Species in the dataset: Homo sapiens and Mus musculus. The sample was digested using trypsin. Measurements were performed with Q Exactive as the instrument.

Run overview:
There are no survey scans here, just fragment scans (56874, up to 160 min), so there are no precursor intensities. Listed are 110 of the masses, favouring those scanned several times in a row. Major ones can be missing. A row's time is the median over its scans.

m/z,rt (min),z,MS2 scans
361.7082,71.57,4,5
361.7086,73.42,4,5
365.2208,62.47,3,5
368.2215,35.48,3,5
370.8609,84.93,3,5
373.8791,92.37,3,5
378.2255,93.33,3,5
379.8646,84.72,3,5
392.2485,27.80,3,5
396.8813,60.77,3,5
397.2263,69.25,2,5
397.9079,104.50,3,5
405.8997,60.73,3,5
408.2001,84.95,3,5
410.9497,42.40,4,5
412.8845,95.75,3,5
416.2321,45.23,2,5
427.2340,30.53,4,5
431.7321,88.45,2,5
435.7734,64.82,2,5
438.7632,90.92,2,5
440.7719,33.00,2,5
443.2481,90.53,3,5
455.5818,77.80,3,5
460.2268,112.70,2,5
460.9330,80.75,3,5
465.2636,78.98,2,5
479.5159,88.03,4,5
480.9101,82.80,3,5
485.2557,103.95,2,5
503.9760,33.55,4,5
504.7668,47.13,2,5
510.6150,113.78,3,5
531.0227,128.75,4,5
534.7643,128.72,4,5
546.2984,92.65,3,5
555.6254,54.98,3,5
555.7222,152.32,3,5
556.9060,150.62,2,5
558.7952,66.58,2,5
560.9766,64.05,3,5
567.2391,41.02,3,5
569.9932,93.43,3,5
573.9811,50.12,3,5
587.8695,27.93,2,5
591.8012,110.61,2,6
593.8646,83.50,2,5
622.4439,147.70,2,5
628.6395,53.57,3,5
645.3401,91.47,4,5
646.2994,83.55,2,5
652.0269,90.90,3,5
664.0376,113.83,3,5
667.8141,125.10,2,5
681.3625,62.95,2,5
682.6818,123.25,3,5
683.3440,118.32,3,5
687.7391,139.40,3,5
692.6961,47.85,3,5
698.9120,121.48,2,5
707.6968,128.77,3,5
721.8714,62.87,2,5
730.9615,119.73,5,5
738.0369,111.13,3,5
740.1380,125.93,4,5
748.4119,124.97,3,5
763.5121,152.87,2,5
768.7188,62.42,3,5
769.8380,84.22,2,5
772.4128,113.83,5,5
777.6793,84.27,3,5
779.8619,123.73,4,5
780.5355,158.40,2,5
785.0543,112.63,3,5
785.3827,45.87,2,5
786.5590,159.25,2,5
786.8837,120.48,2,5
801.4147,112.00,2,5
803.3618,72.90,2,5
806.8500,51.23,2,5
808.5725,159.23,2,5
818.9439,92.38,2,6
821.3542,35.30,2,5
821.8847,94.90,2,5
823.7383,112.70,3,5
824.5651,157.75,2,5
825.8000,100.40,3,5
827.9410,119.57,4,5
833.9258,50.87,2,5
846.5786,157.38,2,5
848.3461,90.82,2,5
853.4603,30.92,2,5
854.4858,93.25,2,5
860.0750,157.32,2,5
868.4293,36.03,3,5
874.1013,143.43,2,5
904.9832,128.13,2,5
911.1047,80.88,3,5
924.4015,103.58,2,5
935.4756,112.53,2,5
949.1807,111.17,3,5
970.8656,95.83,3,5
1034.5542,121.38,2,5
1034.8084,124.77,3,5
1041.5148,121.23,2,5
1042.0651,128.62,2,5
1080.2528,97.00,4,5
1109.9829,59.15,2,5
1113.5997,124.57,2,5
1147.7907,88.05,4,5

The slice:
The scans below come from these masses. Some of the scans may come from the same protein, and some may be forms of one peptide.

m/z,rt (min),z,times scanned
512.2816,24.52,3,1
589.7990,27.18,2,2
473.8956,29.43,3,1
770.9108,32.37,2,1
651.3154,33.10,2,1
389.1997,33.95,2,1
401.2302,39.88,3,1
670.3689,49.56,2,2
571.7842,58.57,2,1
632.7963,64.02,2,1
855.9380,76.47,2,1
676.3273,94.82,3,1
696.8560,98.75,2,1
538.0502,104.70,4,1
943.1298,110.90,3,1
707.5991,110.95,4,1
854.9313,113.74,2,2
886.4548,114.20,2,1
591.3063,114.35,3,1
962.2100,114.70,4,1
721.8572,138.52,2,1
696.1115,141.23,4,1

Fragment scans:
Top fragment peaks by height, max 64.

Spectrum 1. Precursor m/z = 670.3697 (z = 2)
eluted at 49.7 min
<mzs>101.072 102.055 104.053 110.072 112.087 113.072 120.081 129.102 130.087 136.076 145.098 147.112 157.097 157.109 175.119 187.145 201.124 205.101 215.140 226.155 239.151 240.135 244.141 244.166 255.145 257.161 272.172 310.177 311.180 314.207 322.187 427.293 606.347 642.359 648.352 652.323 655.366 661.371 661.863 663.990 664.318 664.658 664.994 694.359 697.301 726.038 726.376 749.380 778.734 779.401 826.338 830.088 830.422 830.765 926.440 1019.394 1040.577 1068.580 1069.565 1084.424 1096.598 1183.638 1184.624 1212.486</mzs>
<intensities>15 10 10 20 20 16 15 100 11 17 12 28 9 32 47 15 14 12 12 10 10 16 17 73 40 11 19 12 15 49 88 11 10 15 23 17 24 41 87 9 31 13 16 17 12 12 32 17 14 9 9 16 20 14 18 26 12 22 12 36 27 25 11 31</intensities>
Best match: RSPTVEPSTLPR, 0.90
Peak identities:
- 102.055: immonium E
- 112.087: immonium R-NH3
- 157.109: y1-H2O
- 175.119: y1
- 244.141: b2
- 255.145: y2-NH3
- 272.172: y2
- 661.371: p-H2O++
- 661.863: p-NH3++
- 1040.577: a10
- 1068.580: b10
- 1096.598: y10
- 1183.638: y11

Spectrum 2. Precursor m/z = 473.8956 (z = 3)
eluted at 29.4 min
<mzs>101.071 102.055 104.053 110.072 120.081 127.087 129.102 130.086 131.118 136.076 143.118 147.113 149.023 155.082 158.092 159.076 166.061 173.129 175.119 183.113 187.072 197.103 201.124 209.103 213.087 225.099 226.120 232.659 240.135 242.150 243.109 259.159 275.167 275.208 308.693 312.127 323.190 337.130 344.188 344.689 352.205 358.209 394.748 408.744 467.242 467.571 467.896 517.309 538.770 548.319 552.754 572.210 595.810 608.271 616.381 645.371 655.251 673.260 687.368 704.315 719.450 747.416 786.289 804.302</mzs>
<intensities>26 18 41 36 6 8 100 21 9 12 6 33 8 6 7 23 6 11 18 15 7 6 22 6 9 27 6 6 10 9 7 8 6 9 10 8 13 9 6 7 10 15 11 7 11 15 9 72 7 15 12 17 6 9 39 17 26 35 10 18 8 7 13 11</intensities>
Best match: SHSMETMVGGQKK, 0.99
Peak identities:
- 101.071: immonium Q
- 102.055: immonium E
- 104.053: immonium M
- 110.072: immonium H
- 129.102: y1-H2O
- 130.086: y1-NH3
- 147.113: y1
- 197.103: a2
- 213.087: b4-H2O++
- 225.099: b2
- 243.109: int(GGQ)
- 259.159: y5++
- 275.208: y2
- 308.693: y6++
- 312.127: b3
- 337.130: b6++
- 467.896: p-H2O+++
- 517.309: y5
- 572.210: b5
- 616.381: y6
- 655.251: b6-H2O
- 673.260: b6
- 747.416: y7
- 786.289: b7-H2O
- 804.302: b7

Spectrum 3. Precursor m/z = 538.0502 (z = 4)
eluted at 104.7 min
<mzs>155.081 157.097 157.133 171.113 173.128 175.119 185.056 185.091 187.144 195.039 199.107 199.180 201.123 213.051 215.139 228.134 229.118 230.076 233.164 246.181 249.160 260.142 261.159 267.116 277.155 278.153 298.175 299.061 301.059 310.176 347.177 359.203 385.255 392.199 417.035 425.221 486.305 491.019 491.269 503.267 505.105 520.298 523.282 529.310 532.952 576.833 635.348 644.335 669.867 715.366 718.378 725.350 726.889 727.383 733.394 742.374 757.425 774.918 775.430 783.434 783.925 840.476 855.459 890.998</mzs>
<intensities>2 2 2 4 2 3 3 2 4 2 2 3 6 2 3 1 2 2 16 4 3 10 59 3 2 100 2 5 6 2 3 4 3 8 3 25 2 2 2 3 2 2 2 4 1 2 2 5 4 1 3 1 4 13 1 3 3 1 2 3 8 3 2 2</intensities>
Best match: LGPTTLLN(deam)GELRPYHTPLR, 0.90
Peak identities:
- 171.113: b2
- 175.119: y1
- 385.255: y3
- 486.305: y4
- 520.298: y8++
- 576.833: y9++
- 669.867: y11++
- 718.378: y12-H2O++
- 727.383: y12++
- 774.918: y13-H2O++
- 783.925: y13++
- 840.476: y14++
- 890.998: y15++

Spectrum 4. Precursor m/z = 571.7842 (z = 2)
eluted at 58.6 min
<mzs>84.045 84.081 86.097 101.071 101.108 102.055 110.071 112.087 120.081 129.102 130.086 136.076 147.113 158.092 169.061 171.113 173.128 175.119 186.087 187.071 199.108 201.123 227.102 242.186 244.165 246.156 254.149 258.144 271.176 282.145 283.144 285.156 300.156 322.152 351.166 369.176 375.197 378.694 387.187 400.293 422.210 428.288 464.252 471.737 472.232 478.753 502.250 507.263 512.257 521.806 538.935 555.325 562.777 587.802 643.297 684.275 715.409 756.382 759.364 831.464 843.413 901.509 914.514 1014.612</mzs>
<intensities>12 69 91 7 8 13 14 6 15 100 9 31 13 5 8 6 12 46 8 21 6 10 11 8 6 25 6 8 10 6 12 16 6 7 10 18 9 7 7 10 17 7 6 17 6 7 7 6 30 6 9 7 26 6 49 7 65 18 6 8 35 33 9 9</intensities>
Best match: EGLSIMHEAR, 0.99
Peak identities:
- 84.045: immonium E-H2O
- 86.097: immonium L/I
- 102.055: a1
- 110.071: immonium H
- 112.087: immonium R-NH3
- 158.092: y1-NH3
- 169.061: b2-H2O
- 171.113: int(GL)
- 173.128: int(LS-CO)
- 175.119: y1
- 187.071: b2
- 201.123: int(LS)
- 246.156: y2
- 258.144: int(GLS)
- 282.145: b3-H2O
- 300.156: b3
- 322.152: y5++
- 369.176: b4-H2O
- 375.197: y3
- 378.694: y6++
- 387.187: b4
- 422.210: y7++
- 478.753: y8++
- 507.263: y9++
- 512.257: y4
- 562.777: p-H2O++
- 643.297: y5
- 756.382: y6
- 843.413: y7

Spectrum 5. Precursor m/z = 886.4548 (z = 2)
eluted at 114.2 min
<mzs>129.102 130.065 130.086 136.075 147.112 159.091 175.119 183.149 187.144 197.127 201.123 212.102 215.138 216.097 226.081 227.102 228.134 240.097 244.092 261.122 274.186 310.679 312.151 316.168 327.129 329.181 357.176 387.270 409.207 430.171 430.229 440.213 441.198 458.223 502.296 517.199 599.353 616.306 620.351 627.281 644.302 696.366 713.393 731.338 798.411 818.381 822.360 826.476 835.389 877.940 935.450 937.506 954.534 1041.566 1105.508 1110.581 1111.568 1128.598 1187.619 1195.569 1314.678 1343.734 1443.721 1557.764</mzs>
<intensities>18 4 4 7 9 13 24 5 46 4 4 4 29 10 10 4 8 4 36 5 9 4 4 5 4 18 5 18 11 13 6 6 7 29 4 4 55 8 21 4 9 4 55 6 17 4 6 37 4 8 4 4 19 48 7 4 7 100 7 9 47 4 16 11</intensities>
Best match: TLNEWSSQINPDLVR, 0.99
Peak identities:
- 159.091: immonium W
- 175.119: y1
- 187.144: a2
- 197.127: b2-H2O
- 212.102: int(NP)
- 215.138: b2
- 216.097: int(SQ)
- 226.081: int(NE-H2O)
- 228.134: int(LN)
- 244.092: int(NE)
- 274.186: y2
- 312.151: b3-NH3
- 327.129: int(NPD)
- 329.181: b3
- 357.176: int(LNE)
- 387.270: y3
- 430.171: int(NEW)
- 430.229: a4
- 440.213: b4-H2O
- 441.198: b4-NH3
- 458.223: b4
- 502.296: y4
- 599.353: y5
- 616.306: a5
- 627.281: b5-NH3
- 644.302: b5
- 696.366: y6-NH3
- 713.393: y6
- 731.338: b6
- 826.476: y7
- 877.940: p-NH3++
- 937.506: y8-NH3
- 954.534: y8
- 1041.566: y9
- 1110.581: y10-H2O
- 1111.568: y10-NH3
- 1128.598: y10
- 1314.678: y11
- 1443.721: y12
- 1557.764: y13

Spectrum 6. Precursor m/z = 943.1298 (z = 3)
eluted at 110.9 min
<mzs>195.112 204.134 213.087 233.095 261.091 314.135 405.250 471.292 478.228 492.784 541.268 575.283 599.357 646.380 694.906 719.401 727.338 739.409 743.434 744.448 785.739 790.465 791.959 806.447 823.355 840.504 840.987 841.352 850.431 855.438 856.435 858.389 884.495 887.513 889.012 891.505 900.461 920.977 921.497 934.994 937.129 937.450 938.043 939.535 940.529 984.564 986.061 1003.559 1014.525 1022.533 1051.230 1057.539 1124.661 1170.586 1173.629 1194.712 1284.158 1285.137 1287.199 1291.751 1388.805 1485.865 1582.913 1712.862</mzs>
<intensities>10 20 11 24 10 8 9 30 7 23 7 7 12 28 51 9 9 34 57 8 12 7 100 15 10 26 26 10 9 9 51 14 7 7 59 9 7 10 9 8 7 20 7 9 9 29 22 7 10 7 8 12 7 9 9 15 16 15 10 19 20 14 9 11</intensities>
Best match: EMPDTGGLWKPASSAEINHSFTPGLGK, 0.90
Peak identities:
- 204.134: y2
- 233.095: a2
- 261.091: b2
- 471.292: y5
- 719.401: y7
- 806.447: y8
- 856.435: y25+++
- 920.977: y18++
- 937.129: p-H2O+++
- 937.450: p-NH3+++
- 1057.539: y10
- 1284.158: y25++
- 1712.862: y17
Apparently also in the isolation window: VNQSENSVPPPPPPPPPLPPPPPNPIR (3+), giving b8 858.389, y8 887.513, y9 984.564, y12 1291.751, y13 1388.805, y14 1485.865, y15 1582.913

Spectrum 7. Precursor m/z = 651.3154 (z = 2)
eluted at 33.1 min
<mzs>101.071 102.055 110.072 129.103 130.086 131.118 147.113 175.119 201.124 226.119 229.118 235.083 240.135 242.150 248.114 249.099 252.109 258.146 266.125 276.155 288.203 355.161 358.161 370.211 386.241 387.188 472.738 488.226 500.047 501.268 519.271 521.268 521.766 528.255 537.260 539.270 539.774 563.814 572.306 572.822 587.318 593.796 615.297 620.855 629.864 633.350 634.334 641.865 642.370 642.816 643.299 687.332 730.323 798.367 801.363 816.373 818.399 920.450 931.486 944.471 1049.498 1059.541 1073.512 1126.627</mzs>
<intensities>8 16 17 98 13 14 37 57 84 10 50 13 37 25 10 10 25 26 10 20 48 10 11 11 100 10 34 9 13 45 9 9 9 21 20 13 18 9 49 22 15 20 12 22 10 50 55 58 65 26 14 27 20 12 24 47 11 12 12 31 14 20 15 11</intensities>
Best match: DLEKEDAPQEK, 0.99
Peak identities:
- 101.071: immonium Q
- 102.055: immonium E
- 129.103: y1-H2O
- 130.086: y1-NH3
- 147.113: y1
- 201.124: a2
- 229.118: b2
- 258.146: y2-H2O
- 276.155: y2
- 355.161: int(PQE)
- 358.161: b3
- 387.188: y3-NH3
- 472.738: y8++
- 501.268: y4
- 528.255: y9-H2O++
- 537.260: y9++
- 572.306: y5
- 593.796: y10++
- 615.297: b5
- 687.332: y6
- 730.323: b6
- 798.367: y7-H2O
- 801.363: b7
- 816.373: y7
- 944.471: y8
- 1073.512: y9

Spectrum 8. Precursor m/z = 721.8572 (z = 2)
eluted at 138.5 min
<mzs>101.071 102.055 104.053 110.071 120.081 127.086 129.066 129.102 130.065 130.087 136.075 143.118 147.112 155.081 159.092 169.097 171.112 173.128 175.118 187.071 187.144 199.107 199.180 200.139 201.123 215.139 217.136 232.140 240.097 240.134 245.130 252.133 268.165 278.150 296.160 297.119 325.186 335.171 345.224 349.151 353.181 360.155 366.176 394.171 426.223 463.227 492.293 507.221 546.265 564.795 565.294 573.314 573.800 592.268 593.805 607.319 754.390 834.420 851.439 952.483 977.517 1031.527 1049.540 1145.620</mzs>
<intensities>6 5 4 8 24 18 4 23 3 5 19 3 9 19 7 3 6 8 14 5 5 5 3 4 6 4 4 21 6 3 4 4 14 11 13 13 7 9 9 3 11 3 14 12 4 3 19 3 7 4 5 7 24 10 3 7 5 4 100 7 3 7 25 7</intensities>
Best match: (pyro)-QQGPPTPFDFLGR, 0.99
Peak identities:
- 101.071: immonium Q
- 120.081: immonium F
- 127.086: int(GP-CO)
- 143.118: int(LG-CO)
- 155.081: int(GP)
- 171.112: int(LG)
- 175.118: y1
- 199.107: int(PT)
- 232.140: y2
- 240.097: b2
- 245.130: int(PF)
- 252.133: int(GPP)
- 278.150: int(PPT-H2O)
- 296.160: int(PPT)
- 297.119: b3
- 345.224: y3
- 353.181: int(GPPT)
- 360.155: int(PFD)
- 366.176: a4
- 394.171: b4
- 426.223: y7++
- 492.293: y4
- 507.221: int(PFDF)
- 564.795: y10-H2O++
- 565.294: y10-H2O++ isotope
- 573.800: y10++
- 592.268: b6
- 607.319: y5
- 754.390: y6
- 834.420: y7-NH3
- 851.439: y7
- 952.483: y8
- 1031.527: y9-H2O
- 1049.540: y9

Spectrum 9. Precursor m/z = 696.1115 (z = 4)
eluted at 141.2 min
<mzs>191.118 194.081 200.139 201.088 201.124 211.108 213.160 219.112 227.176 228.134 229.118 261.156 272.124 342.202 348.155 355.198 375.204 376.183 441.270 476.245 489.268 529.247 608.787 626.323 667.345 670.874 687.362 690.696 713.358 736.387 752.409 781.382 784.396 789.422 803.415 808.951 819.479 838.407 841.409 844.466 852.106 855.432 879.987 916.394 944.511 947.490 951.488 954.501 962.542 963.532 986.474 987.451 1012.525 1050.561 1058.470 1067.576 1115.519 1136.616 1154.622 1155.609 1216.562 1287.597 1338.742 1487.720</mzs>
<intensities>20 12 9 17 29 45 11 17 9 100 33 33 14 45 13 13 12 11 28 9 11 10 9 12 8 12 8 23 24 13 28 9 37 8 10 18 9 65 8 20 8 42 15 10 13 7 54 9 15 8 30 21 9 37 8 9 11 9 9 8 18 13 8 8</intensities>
Best match: VQFAEALATHILSLATEMAASHLDNK, 0.99
Peak identities:
- 191.118: int(FA-CO)
- 200.139: a2
- 201.088: int(AE)
- 201.124: int(LS)
- 211.108: b2-NH3
- 219.112: int(FA)
- 227.176: int(IL)
- 228.134: b2
- 229.118: int(LD)
- 261.156: y2
- 272.124: int(AEA)
- 348.155: int(FAE)
- 375.204: b3
- 376.183: y3
- 489.268: y4
- 608.787: y11++
- 626.323: y5
- 713.358: y6
- 736.387: y21+++
- 784.396: y7
- 838.407: y8-NH3
- 852.106: y24+++
- 855.432: y8
- 986.474: y9
- 1115.519: y10
- 1216.562: y11
- 1287.597: y12
- 1487.720: y14

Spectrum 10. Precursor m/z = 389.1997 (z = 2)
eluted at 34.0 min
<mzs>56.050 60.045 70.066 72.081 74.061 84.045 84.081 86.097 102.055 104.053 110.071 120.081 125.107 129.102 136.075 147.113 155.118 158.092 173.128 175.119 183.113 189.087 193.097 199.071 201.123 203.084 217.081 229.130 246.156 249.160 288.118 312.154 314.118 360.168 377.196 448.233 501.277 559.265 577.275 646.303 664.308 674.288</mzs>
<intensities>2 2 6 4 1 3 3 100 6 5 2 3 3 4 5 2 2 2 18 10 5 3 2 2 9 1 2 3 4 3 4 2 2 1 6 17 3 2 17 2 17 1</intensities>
Best match: LSEAMAR, 0.99
Peak identities:
- 60.045: immonium S
- 84.045: immonium E-H2O
- 86.097: immonium L/I
- 102.055: immonium E
- 104.053: immonium M
- 158.092: y1-NH3
- 173.128: a2
- 175.119: y1
- 183.113: b2-H2O
- 189.087: int(SE-CO)
- 199.071: int(SE-H2O)
- 201.123: b2
- 203.084: int(AM)
- 217.081: int(SE)
- 229.130: y2-NH3
- 246.156: y2
- 288.118: int(SEA)
- 312.154: b3-H2O
- 360.168: y3-NH3
- 377.196: y3
- 448.233: y4
- 559.265: y5-H2O
- 577.275: y5
- 646.303: y6-H2O
- 664.308: y6

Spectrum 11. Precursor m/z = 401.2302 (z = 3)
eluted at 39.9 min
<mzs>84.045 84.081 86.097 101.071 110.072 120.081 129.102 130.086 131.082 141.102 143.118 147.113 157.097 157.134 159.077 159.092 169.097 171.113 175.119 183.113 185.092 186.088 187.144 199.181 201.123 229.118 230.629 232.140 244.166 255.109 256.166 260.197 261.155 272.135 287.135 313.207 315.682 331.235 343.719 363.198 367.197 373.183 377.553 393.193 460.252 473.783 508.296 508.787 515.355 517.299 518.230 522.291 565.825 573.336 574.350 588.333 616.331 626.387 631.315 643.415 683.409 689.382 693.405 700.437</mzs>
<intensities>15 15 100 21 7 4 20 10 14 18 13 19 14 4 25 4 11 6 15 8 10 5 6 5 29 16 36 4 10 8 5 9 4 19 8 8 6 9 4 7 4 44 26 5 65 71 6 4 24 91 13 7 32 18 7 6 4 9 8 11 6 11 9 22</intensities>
Best match: APSPRPGPGPLR, 0.90
Peak identities:
- 86.097: immonium L/I
- 141.102: a2
- 169.097: b2
- 175.119: y1
- 377.553: y11+++
- 473.783: y9++
- 508.296: y10-H2O++
- 508.787: y10-NH3++
- 517.299: y10++
- 565.825: y11++
- 693.405: y7

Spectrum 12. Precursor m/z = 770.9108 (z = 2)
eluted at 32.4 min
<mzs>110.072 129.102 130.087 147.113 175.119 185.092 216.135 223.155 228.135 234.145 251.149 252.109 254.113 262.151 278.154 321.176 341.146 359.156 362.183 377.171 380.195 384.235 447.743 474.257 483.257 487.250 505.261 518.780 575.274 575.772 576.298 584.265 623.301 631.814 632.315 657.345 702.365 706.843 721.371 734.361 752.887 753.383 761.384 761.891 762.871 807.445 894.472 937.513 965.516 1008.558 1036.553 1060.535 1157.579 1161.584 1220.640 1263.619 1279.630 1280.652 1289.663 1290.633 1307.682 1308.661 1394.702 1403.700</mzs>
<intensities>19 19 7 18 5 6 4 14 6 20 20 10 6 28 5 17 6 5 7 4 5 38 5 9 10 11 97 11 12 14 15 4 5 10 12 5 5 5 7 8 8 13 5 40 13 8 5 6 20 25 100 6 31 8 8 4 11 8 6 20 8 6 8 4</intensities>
Best match: VQRPPSAASAAPSSSK, 0.99
Peak identities:
- 129.102: y1-H2O
- 130.087: y1-NH3
- 147.113: y1
- 185.092: int(PS)
- 216.135: y2-H2O
- 228.135: b2
- 234.145: y2
- 321.176: y3
- 359.156: int(PSSS)
- 384.235: b3
- 447.743: b9++
- 474.257: b10-H2O++
- 483.257: b10++
- 487.250: y5-H2O
- 505.261: y5
- 518.780: b11++
- 576.298: y6
- 657.345: y14++
- 721.371: y15++
- 734.361: y8
- 807.445: b8
- 894.472: b9
- 965.516: b10
- 1008.558: a11
- 1036.553: b11
- 1060.535: y12
- 1157.579: y13
- 1220.640: b13
- 1289.663: b14-H2O
- 1290.633: b14-NH3
- 1394.702: b15

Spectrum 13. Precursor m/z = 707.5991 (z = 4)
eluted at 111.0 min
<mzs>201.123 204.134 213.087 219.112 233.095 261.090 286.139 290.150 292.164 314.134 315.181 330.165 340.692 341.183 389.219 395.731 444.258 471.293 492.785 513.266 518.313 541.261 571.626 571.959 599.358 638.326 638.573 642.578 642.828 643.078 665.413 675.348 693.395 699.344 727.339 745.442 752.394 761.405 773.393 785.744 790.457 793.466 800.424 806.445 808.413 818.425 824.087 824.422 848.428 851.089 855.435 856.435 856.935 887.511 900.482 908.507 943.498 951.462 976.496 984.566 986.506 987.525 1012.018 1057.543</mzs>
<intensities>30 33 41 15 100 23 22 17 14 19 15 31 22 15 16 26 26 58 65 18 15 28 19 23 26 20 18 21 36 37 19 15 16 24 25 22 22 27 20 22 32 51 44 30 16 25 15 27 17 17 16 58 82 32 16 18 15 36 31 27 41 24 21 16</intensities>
The same neutral mass as scan 6, in a different charge state and at about the same time. Recurring here: that scan's b2, y2, y5, y8, y10 and y25+++.
Best match: EMPDTGGLWKPASSAEINHSFTPGLGK, 0.90
Peak identities:
- 204.134: y2
- 233.095: a2
- 261.090: b2
- 314.134: int(PDT)
- 471.293: y5
- 541.261: int(PDTGGL)
- 571.626: y17+++
- 571.959: y17+++ isotope
- 642.578: y25++++
- 642.828: y25++++ isotope
- 643.078: y25++++ 2nd isotope
- 785.744: y23+++
- 806.445: y8
- 808.413: y16++
- 824.087: y24+++
- 824.422: y24+++ isotope
- 848.428: y17-NH3++
- 856.435: y25+++
- 856.935: y17++
- 943.498: y9
- 1057.543: y10

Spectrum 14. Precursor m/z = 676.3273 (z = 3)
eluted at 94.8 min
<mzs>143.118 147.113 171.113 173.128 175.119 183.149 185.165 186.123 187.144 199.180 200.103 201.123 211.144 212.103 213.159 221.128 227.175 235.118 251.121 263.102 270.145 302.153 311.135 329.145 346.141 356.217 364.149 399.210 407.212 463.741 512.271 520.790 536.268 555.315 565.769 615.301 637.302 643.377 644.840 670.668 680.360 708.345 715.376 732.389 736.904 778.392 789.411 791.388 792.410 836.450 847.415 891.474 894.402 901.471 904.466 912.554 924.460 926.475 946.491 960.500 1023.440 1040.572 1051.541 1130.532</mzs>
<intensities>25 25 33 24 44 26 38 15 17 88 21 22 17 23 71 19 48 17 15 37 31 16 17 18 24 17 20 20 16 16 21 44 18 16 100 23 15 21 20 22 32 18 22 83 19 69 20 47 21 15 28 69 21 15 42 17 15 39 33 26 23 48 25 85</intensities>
Best match: FDTFSSLVPEDSPHVGHR, 0.90
Peak identities:
- 175.119: y1
- 263.102: b2
- 346.141: b3-H2O
- 364.149: b3
- 565.769: y10++
- 615.301: y11++
- 789.411: y7
- 1130.532: y10
Apparently also in the isolation window: LLEAQIATGGIIDPVHSHR (3+), giving b2 227.175, b3 356.217, y3 399.210, y4 536.268, b5 555.315, y6 732.389, y7 847.415, y8 960.500

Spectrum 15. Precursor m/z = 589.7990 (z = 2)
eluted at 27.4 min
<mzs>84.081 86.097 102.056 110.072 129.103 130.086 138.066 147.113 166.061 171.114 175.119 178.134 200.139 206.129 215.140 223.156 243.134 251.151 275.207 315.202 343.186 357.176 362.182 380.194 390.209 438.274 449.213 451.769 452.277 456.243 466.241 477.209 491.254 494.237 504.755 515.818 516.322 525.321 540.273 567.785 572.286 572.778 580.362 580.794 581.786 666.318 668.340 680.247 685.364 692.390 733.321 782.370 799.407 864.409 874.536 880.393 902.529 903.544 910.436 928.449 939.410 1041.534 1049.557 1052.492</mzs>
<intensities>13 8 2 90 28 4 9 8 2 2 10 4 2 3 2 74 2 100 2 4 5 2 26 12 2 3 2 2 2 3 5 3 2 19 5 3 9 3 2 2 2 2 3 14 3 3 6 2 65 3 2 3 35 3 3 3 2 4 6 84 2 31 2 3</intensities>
Best match: HLENPPTSQR, 0.99
Peak identities:
- 86.097: immonium L/I
- 102.056: immonium E
- 110.072: immonium H
- 175.119: y1
- 215.140: int(LE-CO)
- 223.156: a2
- 243.134: int(LE)
- 251.151: b2
- 343.186: y6++
- 357.176: int(LEN)
- 362.182: b3-H2O
- 380.194: b3
- 390.209: y3
- 466.241: a4
- 477.209: b4-NH3
- 491.254: y4
- 494.237: b4
- 580.794: p-H2O++
- 668.340: y6-NH3
- 685.364: y6
- 799.407: y7
- 910.436: y8-H2O
- 928.449: y8
- 1041.534: y9

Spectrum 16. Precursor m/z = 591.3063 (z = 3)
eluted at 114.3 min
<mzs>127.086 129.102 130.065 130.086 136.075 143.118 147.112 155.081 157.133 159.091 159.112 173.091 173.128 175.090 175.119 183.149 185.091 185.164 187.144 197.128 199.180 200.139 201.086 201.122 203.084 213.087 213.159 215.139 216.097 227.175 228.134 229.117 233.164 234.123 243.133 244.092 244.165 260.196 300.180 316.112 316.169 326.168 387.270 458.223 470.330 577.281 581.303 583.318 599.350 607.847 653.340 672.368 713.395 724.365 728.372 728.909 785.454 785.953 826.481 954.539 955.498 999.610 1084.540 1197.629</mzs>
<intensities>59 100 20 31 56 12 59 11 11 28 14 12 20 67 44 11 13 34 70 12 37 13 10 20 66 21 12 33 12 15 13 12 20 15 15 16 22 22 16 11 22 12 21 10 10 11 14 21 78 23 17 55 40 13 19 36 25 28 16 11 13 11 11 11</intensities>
The same neutral mass as scan 5, at another charge and at about the same time. Shared peaks include that scan's b2, b4, y1, y3, y5, y6, y7 and y8.
Best match: TLNEWSSQINPDLVR, 0.99
Peak identities:
- 159.091: immonium W
- 175.119: y1
- 187.144: a2
- 197.128: b2-H2O
- 215.139: b2
- 300.180: y5++
- 326.168: int(PDL)
- 387.270: y3
- 458.223: b4
- 599.350: y5
- 713.395: y6
- 826.481: y7
- 954.539: y8

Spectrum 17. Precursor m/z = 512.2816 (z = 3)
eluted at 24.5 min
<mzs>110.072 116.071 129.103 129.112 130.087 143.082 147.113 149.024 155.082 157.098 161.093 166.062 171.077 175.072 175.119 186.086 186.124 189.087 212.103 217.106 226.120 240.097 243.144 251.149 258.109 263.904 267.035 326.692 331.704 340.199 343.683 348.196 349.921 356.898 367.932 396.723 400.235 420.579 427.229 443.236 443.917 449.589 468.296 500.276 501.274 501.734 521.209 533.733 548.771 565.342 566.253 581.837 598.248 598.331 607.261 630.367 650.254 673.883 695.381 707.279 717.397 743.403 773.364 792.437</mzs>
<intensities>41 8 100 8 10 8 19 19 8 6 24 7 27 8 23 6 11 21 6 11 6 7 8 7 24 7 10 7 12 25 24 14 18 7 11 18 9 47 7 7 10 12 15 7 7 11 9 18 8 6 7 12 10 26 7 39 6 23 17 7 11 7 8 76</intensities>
Best match: TSSPGGKKPPPTPQR, 0.99
Peak identities:
- 129.112: immonium R
- 161.093: a2
- 171.077: b2-H2O
- 175.119: y1
- 189.087: b2
- 212.103: int(PGG)
- 243.144: int(GGK)
- 258.109: b3-H2O
- 340.199: int(PGGK)
- 348.196: y6++
- 396.723: y7++
- 400.235: y3
- 420.579: y12+++
- 449.589: y13+++
- 468.296: int(PGGKK)
- 501.274: y4
- 565.342: int(PGGKKP)
- 581.837: y11++
- 598.331: y5
- 630.367: y12++
- 673.883: y13++
- 695.381: y6
- 717.397: y14++
- 743.403: b8
- 792.437: y7

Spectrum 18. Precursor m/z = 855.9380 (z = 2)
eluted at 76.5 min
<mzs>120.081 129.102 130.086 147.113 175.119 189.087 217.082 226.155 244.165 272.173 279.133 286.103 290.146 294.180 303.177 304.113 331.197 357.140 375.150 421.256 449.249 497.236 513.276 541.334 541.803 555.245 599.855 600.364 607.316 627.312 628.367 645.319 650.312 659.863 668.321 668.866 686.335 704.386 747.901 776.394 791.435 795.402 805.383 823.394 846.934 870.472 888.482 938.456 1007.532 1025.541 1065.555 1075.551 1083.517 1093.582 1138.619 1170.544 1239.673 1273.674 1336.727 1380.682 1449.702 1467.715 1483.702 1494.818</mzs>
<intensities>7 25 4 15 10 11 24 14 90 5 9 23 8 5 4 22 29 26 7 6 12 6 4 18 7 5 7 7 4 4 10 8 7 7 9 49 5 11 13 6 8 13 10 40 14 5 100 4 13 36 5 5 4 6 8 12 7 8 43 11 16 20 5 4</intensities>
Best match: SESAPTLHPYSPLSPK, 0.99
Peak identities:
- 129.102: y1-H2O
- 130.086: y1-NH3
- 147.113: y1
- 189.087: a2
- 217.082: b2
- 226.155: y2-H2O
- 244.165: y2
- 286.103: b3-H2O
- 304.113: b3
- 331.197: y3
- 357.140: b4-H2O
- 375.150: b4
- 449.249: int(PTLH)
- 513.276: y9++
- 541.334: y5
- 555.245: b6-H2O
- 628.367: y6
- 645.319: int(PYSPLS)
- 659.863: y12-H2O++
- 668.321: b7-H2O
- 668.866: y12++
- 686.335: b7
- 704.386: y13++
- 747.901: y14++
- 791.435: y7
- 795.402: a8
- 805.383: b8-H2O
- 823.394: b8
- 846.934: p-H2O++
- 870.472: y8-H2O
- 888.482: y8
- 1007.532: y9-H2O
- 1025.541: y9
- 1083.517: b10
- 1138.619: y10
- 1170.544: b11
- 1239.673: y11
- 1336.727: y12
- 1380.682: b13
- 1449.702: b14-H2O
- 1467.715: b14

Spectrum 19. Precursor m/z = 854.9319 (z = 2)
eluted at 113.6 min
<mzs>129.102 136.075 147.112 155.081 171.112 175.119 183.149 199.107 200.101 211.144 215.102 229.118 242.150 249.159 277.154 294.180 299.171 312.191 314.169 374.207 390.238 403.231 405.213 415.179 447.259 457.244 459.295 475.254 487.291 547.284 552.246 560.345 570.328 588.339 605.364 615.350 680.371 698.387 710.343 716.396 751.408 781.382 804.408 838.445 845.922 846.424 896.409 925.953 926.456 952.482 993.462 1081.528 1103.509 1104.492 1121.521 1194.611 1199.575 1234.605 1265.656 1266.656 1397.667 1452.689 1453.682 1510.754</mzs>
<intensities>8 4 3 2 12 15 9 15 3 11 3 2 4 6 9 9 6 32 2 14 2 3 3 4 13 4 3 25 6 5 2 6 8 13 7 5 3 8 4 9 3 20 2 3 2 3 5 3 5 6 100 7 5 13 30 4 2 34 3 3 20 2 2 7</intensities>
Best match: TPLYLQPDAYGSLDR, 0.99
Peak identities:
- 136.075: immonium Y
- 171.112: a2
- 175.119: y1
- 183.149: int(PL-CO)
- 199.107: b2
- 211.144: int(PL)
- 229.118: int(LD)
- 242.150: int(LQ)
- 249.159: int(LY-CO)
- 277.154: int(LY)
- 294.180: b3-H2O
- 312.191: b3
- 374.207: int(PLY)
- 390.238: int(LYL)
- 403.231: y3
- 405.213: int(YLQ)
- 447.259: a4
- 457.244: b4-H2O
- 475.254: b4
- 487.291: int(PLYL)
- 547.284: y5
- 560.345: a5
- 570.328: b5-H2O
- 588.339: b5
- 615.350: int(PLYLQ)
- 698.387: b6-H2O
- 710.343: y6
- 716.396: b6
- 781.382: y7
- 804.408: y14++
- 845.922: p-H2O++
- 846.424: p-NH3++
- 896.409: y8
- 993.462: y9
- 1103.509: y10-H2O
- 1104.492: y10-NH3
- 1121.521: y10
- 1234.605: y11
- 1397.667: y12
- 1510.754: y13

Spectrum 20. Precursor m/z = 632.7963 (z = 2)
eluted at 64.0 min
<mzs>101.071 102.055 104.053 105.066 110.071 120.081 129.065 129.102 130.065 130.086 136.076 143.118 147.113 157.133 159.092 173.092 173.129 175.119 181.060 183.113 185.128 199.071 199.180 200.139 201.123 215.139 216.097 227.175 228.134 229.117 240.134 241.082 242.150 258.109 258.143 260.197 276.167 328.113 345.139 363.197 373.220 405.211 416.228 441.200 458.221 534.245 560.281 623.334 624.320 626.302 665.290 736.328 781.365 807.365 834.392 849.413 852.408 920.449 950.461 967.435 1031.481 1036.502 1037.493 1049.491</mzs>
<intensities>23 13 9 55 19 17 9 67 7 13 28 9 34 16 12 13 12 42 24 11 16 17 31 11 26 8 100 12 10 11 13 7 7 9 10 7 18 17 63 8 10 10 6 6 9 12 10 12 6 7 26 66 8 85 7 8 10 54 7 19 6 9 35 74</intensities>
Best match: SQELAAMEETR, 0.99
Peak identities:
- 101.071: immonium Q
- 102.055: immonium E
- 104.053: immonium M
- 157.133: int(LA-CO)
- 175.119: y1
- 185.128: int(LA)
- 199.071: b2-NH3
- 216.097: b2
- 258.109: int(QE)
- 276.167: y2
- 328.113: b3-NH3
- 345.139: b3
- 405.211: y3
- 441.200: b4-NH3
- 458.221: b4
- 534.245: y4
- 665.290: y5
- 736.328: y6
- 807.365: y7
- 920.449: y8
- 1031.481: y9-H2O
- 1049.491: y9

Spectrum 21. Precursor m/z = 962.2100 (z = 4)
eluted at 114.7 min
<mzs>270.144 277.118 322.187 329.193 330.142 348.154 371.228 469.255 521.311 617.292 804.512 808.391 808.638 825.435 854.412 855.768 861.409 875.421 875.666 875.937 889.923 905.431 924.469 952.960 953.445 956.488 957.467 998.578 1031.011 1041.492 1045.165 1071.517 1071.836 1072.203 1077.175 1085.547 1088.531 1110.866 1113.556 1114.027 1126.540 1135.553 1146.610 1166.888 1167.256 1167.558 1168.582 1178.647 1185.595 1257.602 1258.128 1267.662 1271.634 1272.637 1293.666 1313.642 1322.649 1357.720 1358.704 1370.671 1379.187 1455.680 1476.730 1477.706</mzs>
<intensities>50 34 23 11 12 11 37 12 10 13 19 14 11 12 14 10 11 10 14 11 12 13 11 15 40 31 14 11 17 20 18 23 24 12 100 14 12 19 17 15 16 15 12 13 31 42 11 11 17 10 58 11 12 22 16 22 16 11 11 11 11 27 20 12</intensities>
Best match: EFAPATPPSTPHNSSVGSLSENEQNTIEKEEFMLK, 0.60; another sequence or form, 0.40
Peak identities:
- 270.144: int(PAT)
- 277.118: b2
- 330.142: b3-H2O
- 348.154: b3
- 371.228: int(IEK)
- 617.292: b6
- 875.421: y32++++
- 875.666: y32++++ isotope
- 924.469: y7
- 1041.492: y17++
- 1077.175: y29+++
- 1110.866: y30+++
- 1166.888: y32+++
- 1267.662: y10

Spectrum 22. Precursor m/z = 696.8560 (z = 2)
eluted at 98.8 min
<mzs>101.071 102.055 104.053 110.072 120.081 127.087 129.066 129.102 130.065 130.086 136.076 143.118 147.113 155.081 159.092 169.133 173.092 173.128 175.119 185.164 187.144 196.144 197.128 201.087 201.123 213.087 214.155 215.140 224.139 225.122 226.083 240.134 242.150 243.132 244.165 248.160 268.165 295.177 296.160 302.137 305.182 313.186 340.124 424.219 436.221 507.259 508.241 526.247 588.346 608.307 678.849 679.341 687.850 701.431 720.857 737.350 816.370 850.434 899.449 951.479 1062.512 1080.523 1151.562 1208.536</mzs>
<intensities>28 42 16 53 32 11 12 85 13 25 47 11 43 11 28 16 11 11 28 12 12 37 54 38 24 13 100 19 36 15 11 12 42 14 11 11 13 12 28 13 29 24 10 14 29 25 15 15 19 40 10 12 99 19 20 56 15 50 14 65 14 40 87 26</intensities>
Best match: QLAETLETAMGTK, 0.99
Peak identities:
- 101.071: a1
- 102.055: immonium E
- 104.053: immonium M
- 129.102: y1-H2O
- 130.086: y1-NH3
- 147.113: y1
- 155.081: int(TA-H2O)
- 173.092: int(TA)
- 187.144: int(TL-CO)
- 197.128: int(TL-H2O)
- 201.087: int(AE)
- 214.155: a2
- 215.140: int(TL)
- 224.139: b2-H2O
- 225.122: b2-NH3
- 242.150: b2
- 243.132: int(LE)
- 248.160: y2
- 295.177: b3-H2O
- 296.160: b3-NH3
- 302.137: int(AET)
- 305.182: y3
- 313.186: b3
- 424.219: b4-H2O
- 436.221: y4
- 507.259: y5
- 526.247: b5-NH3
- 608.307: y6
- 687.850: p-H2O++
- 737.350: y7
- 850.434: y8
- 951.479: y9
- 1062.512: y10-H2O
- 1080.523: y10
- 1151.562: y11

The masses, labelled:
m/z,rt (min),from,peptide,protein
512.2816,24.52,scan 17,TSSPGGKKPPPTPQR,RAPH1
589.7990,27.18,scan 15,HLENPPTSQR,KIAA1671
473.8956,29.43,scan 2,SHSMETMVGGQKK,RAP1GAP2
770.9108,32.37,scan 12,VQRPPSAASAAPSSSK,NUP188
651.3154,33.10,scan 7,DLEKEDAPQEK,KIAA1671
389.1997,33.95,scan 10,LSEAMAR,MCM6
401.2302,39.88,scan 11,APSPRPGPGPLR,PPP1R13L
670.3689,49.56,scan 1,RSPTVEPSTLPR,KIAA1671
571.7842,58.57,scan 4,EGLSIMHEAR,KIAA1671
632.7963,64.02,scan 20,SQELAAMEETR,PHLDB2
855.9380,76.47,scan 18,SESAPTLHPYSPLSPK,PPP1R13L
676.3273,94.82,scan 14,FDTFSSLVPEDSPHVGHR,KIAA1671
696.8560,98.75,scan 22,QLAETLETAMGTK,KIAA1671
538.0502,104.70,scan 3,LGPTTLLN(deam)GELRPYHTPLR,KIAA1671
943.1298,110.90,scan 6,EMPDTGGLWKPASSAEINHSFTPGLGK,KIAA1671
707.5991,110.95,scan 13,EMPDTGGLWKPASSAEINHSFTPGLGK,KIAA1671
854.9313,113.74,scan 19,TPLYLQPDAYGSLDR,PPP1R13L
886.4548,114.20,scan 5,TLNEWSSQINPDLVR,GCLM
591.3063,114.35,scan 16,TLNEWSSQINPDLVR,GCLM
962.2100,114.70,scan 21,EFAPATPPSTPHNSSVGSLSENEQNTIEKEEFMLK (uncertain),"AKAP11, if the peptide is right"
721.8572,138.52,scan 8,(pyro)-QQGPPTPFDFLGR,PPP1R13L
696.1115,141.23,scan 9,VQFAEALATHILSLATEMAASHLDNK,AKAP11

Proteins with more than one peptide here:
- Scans 1, 3, 4, 6, 7, 13, 14, 15 and 22: 8 peptides of Uncharacterized protein KIAA1671 (KIAA1671, Q9BY89). These scans cover residues 684-702, 719-728, 958-975, 1223-1234, 1252-1291, 1420-1429 and 1470-1480 of its 1806 residues.
- Scans 8, 11, 18 and 19: 4 peptides of RelA-associated inhibitor (PPP1R13L, Q8WUF5). These scans cover residues 100-115, 123-137 and 156-180 of its 828 residues.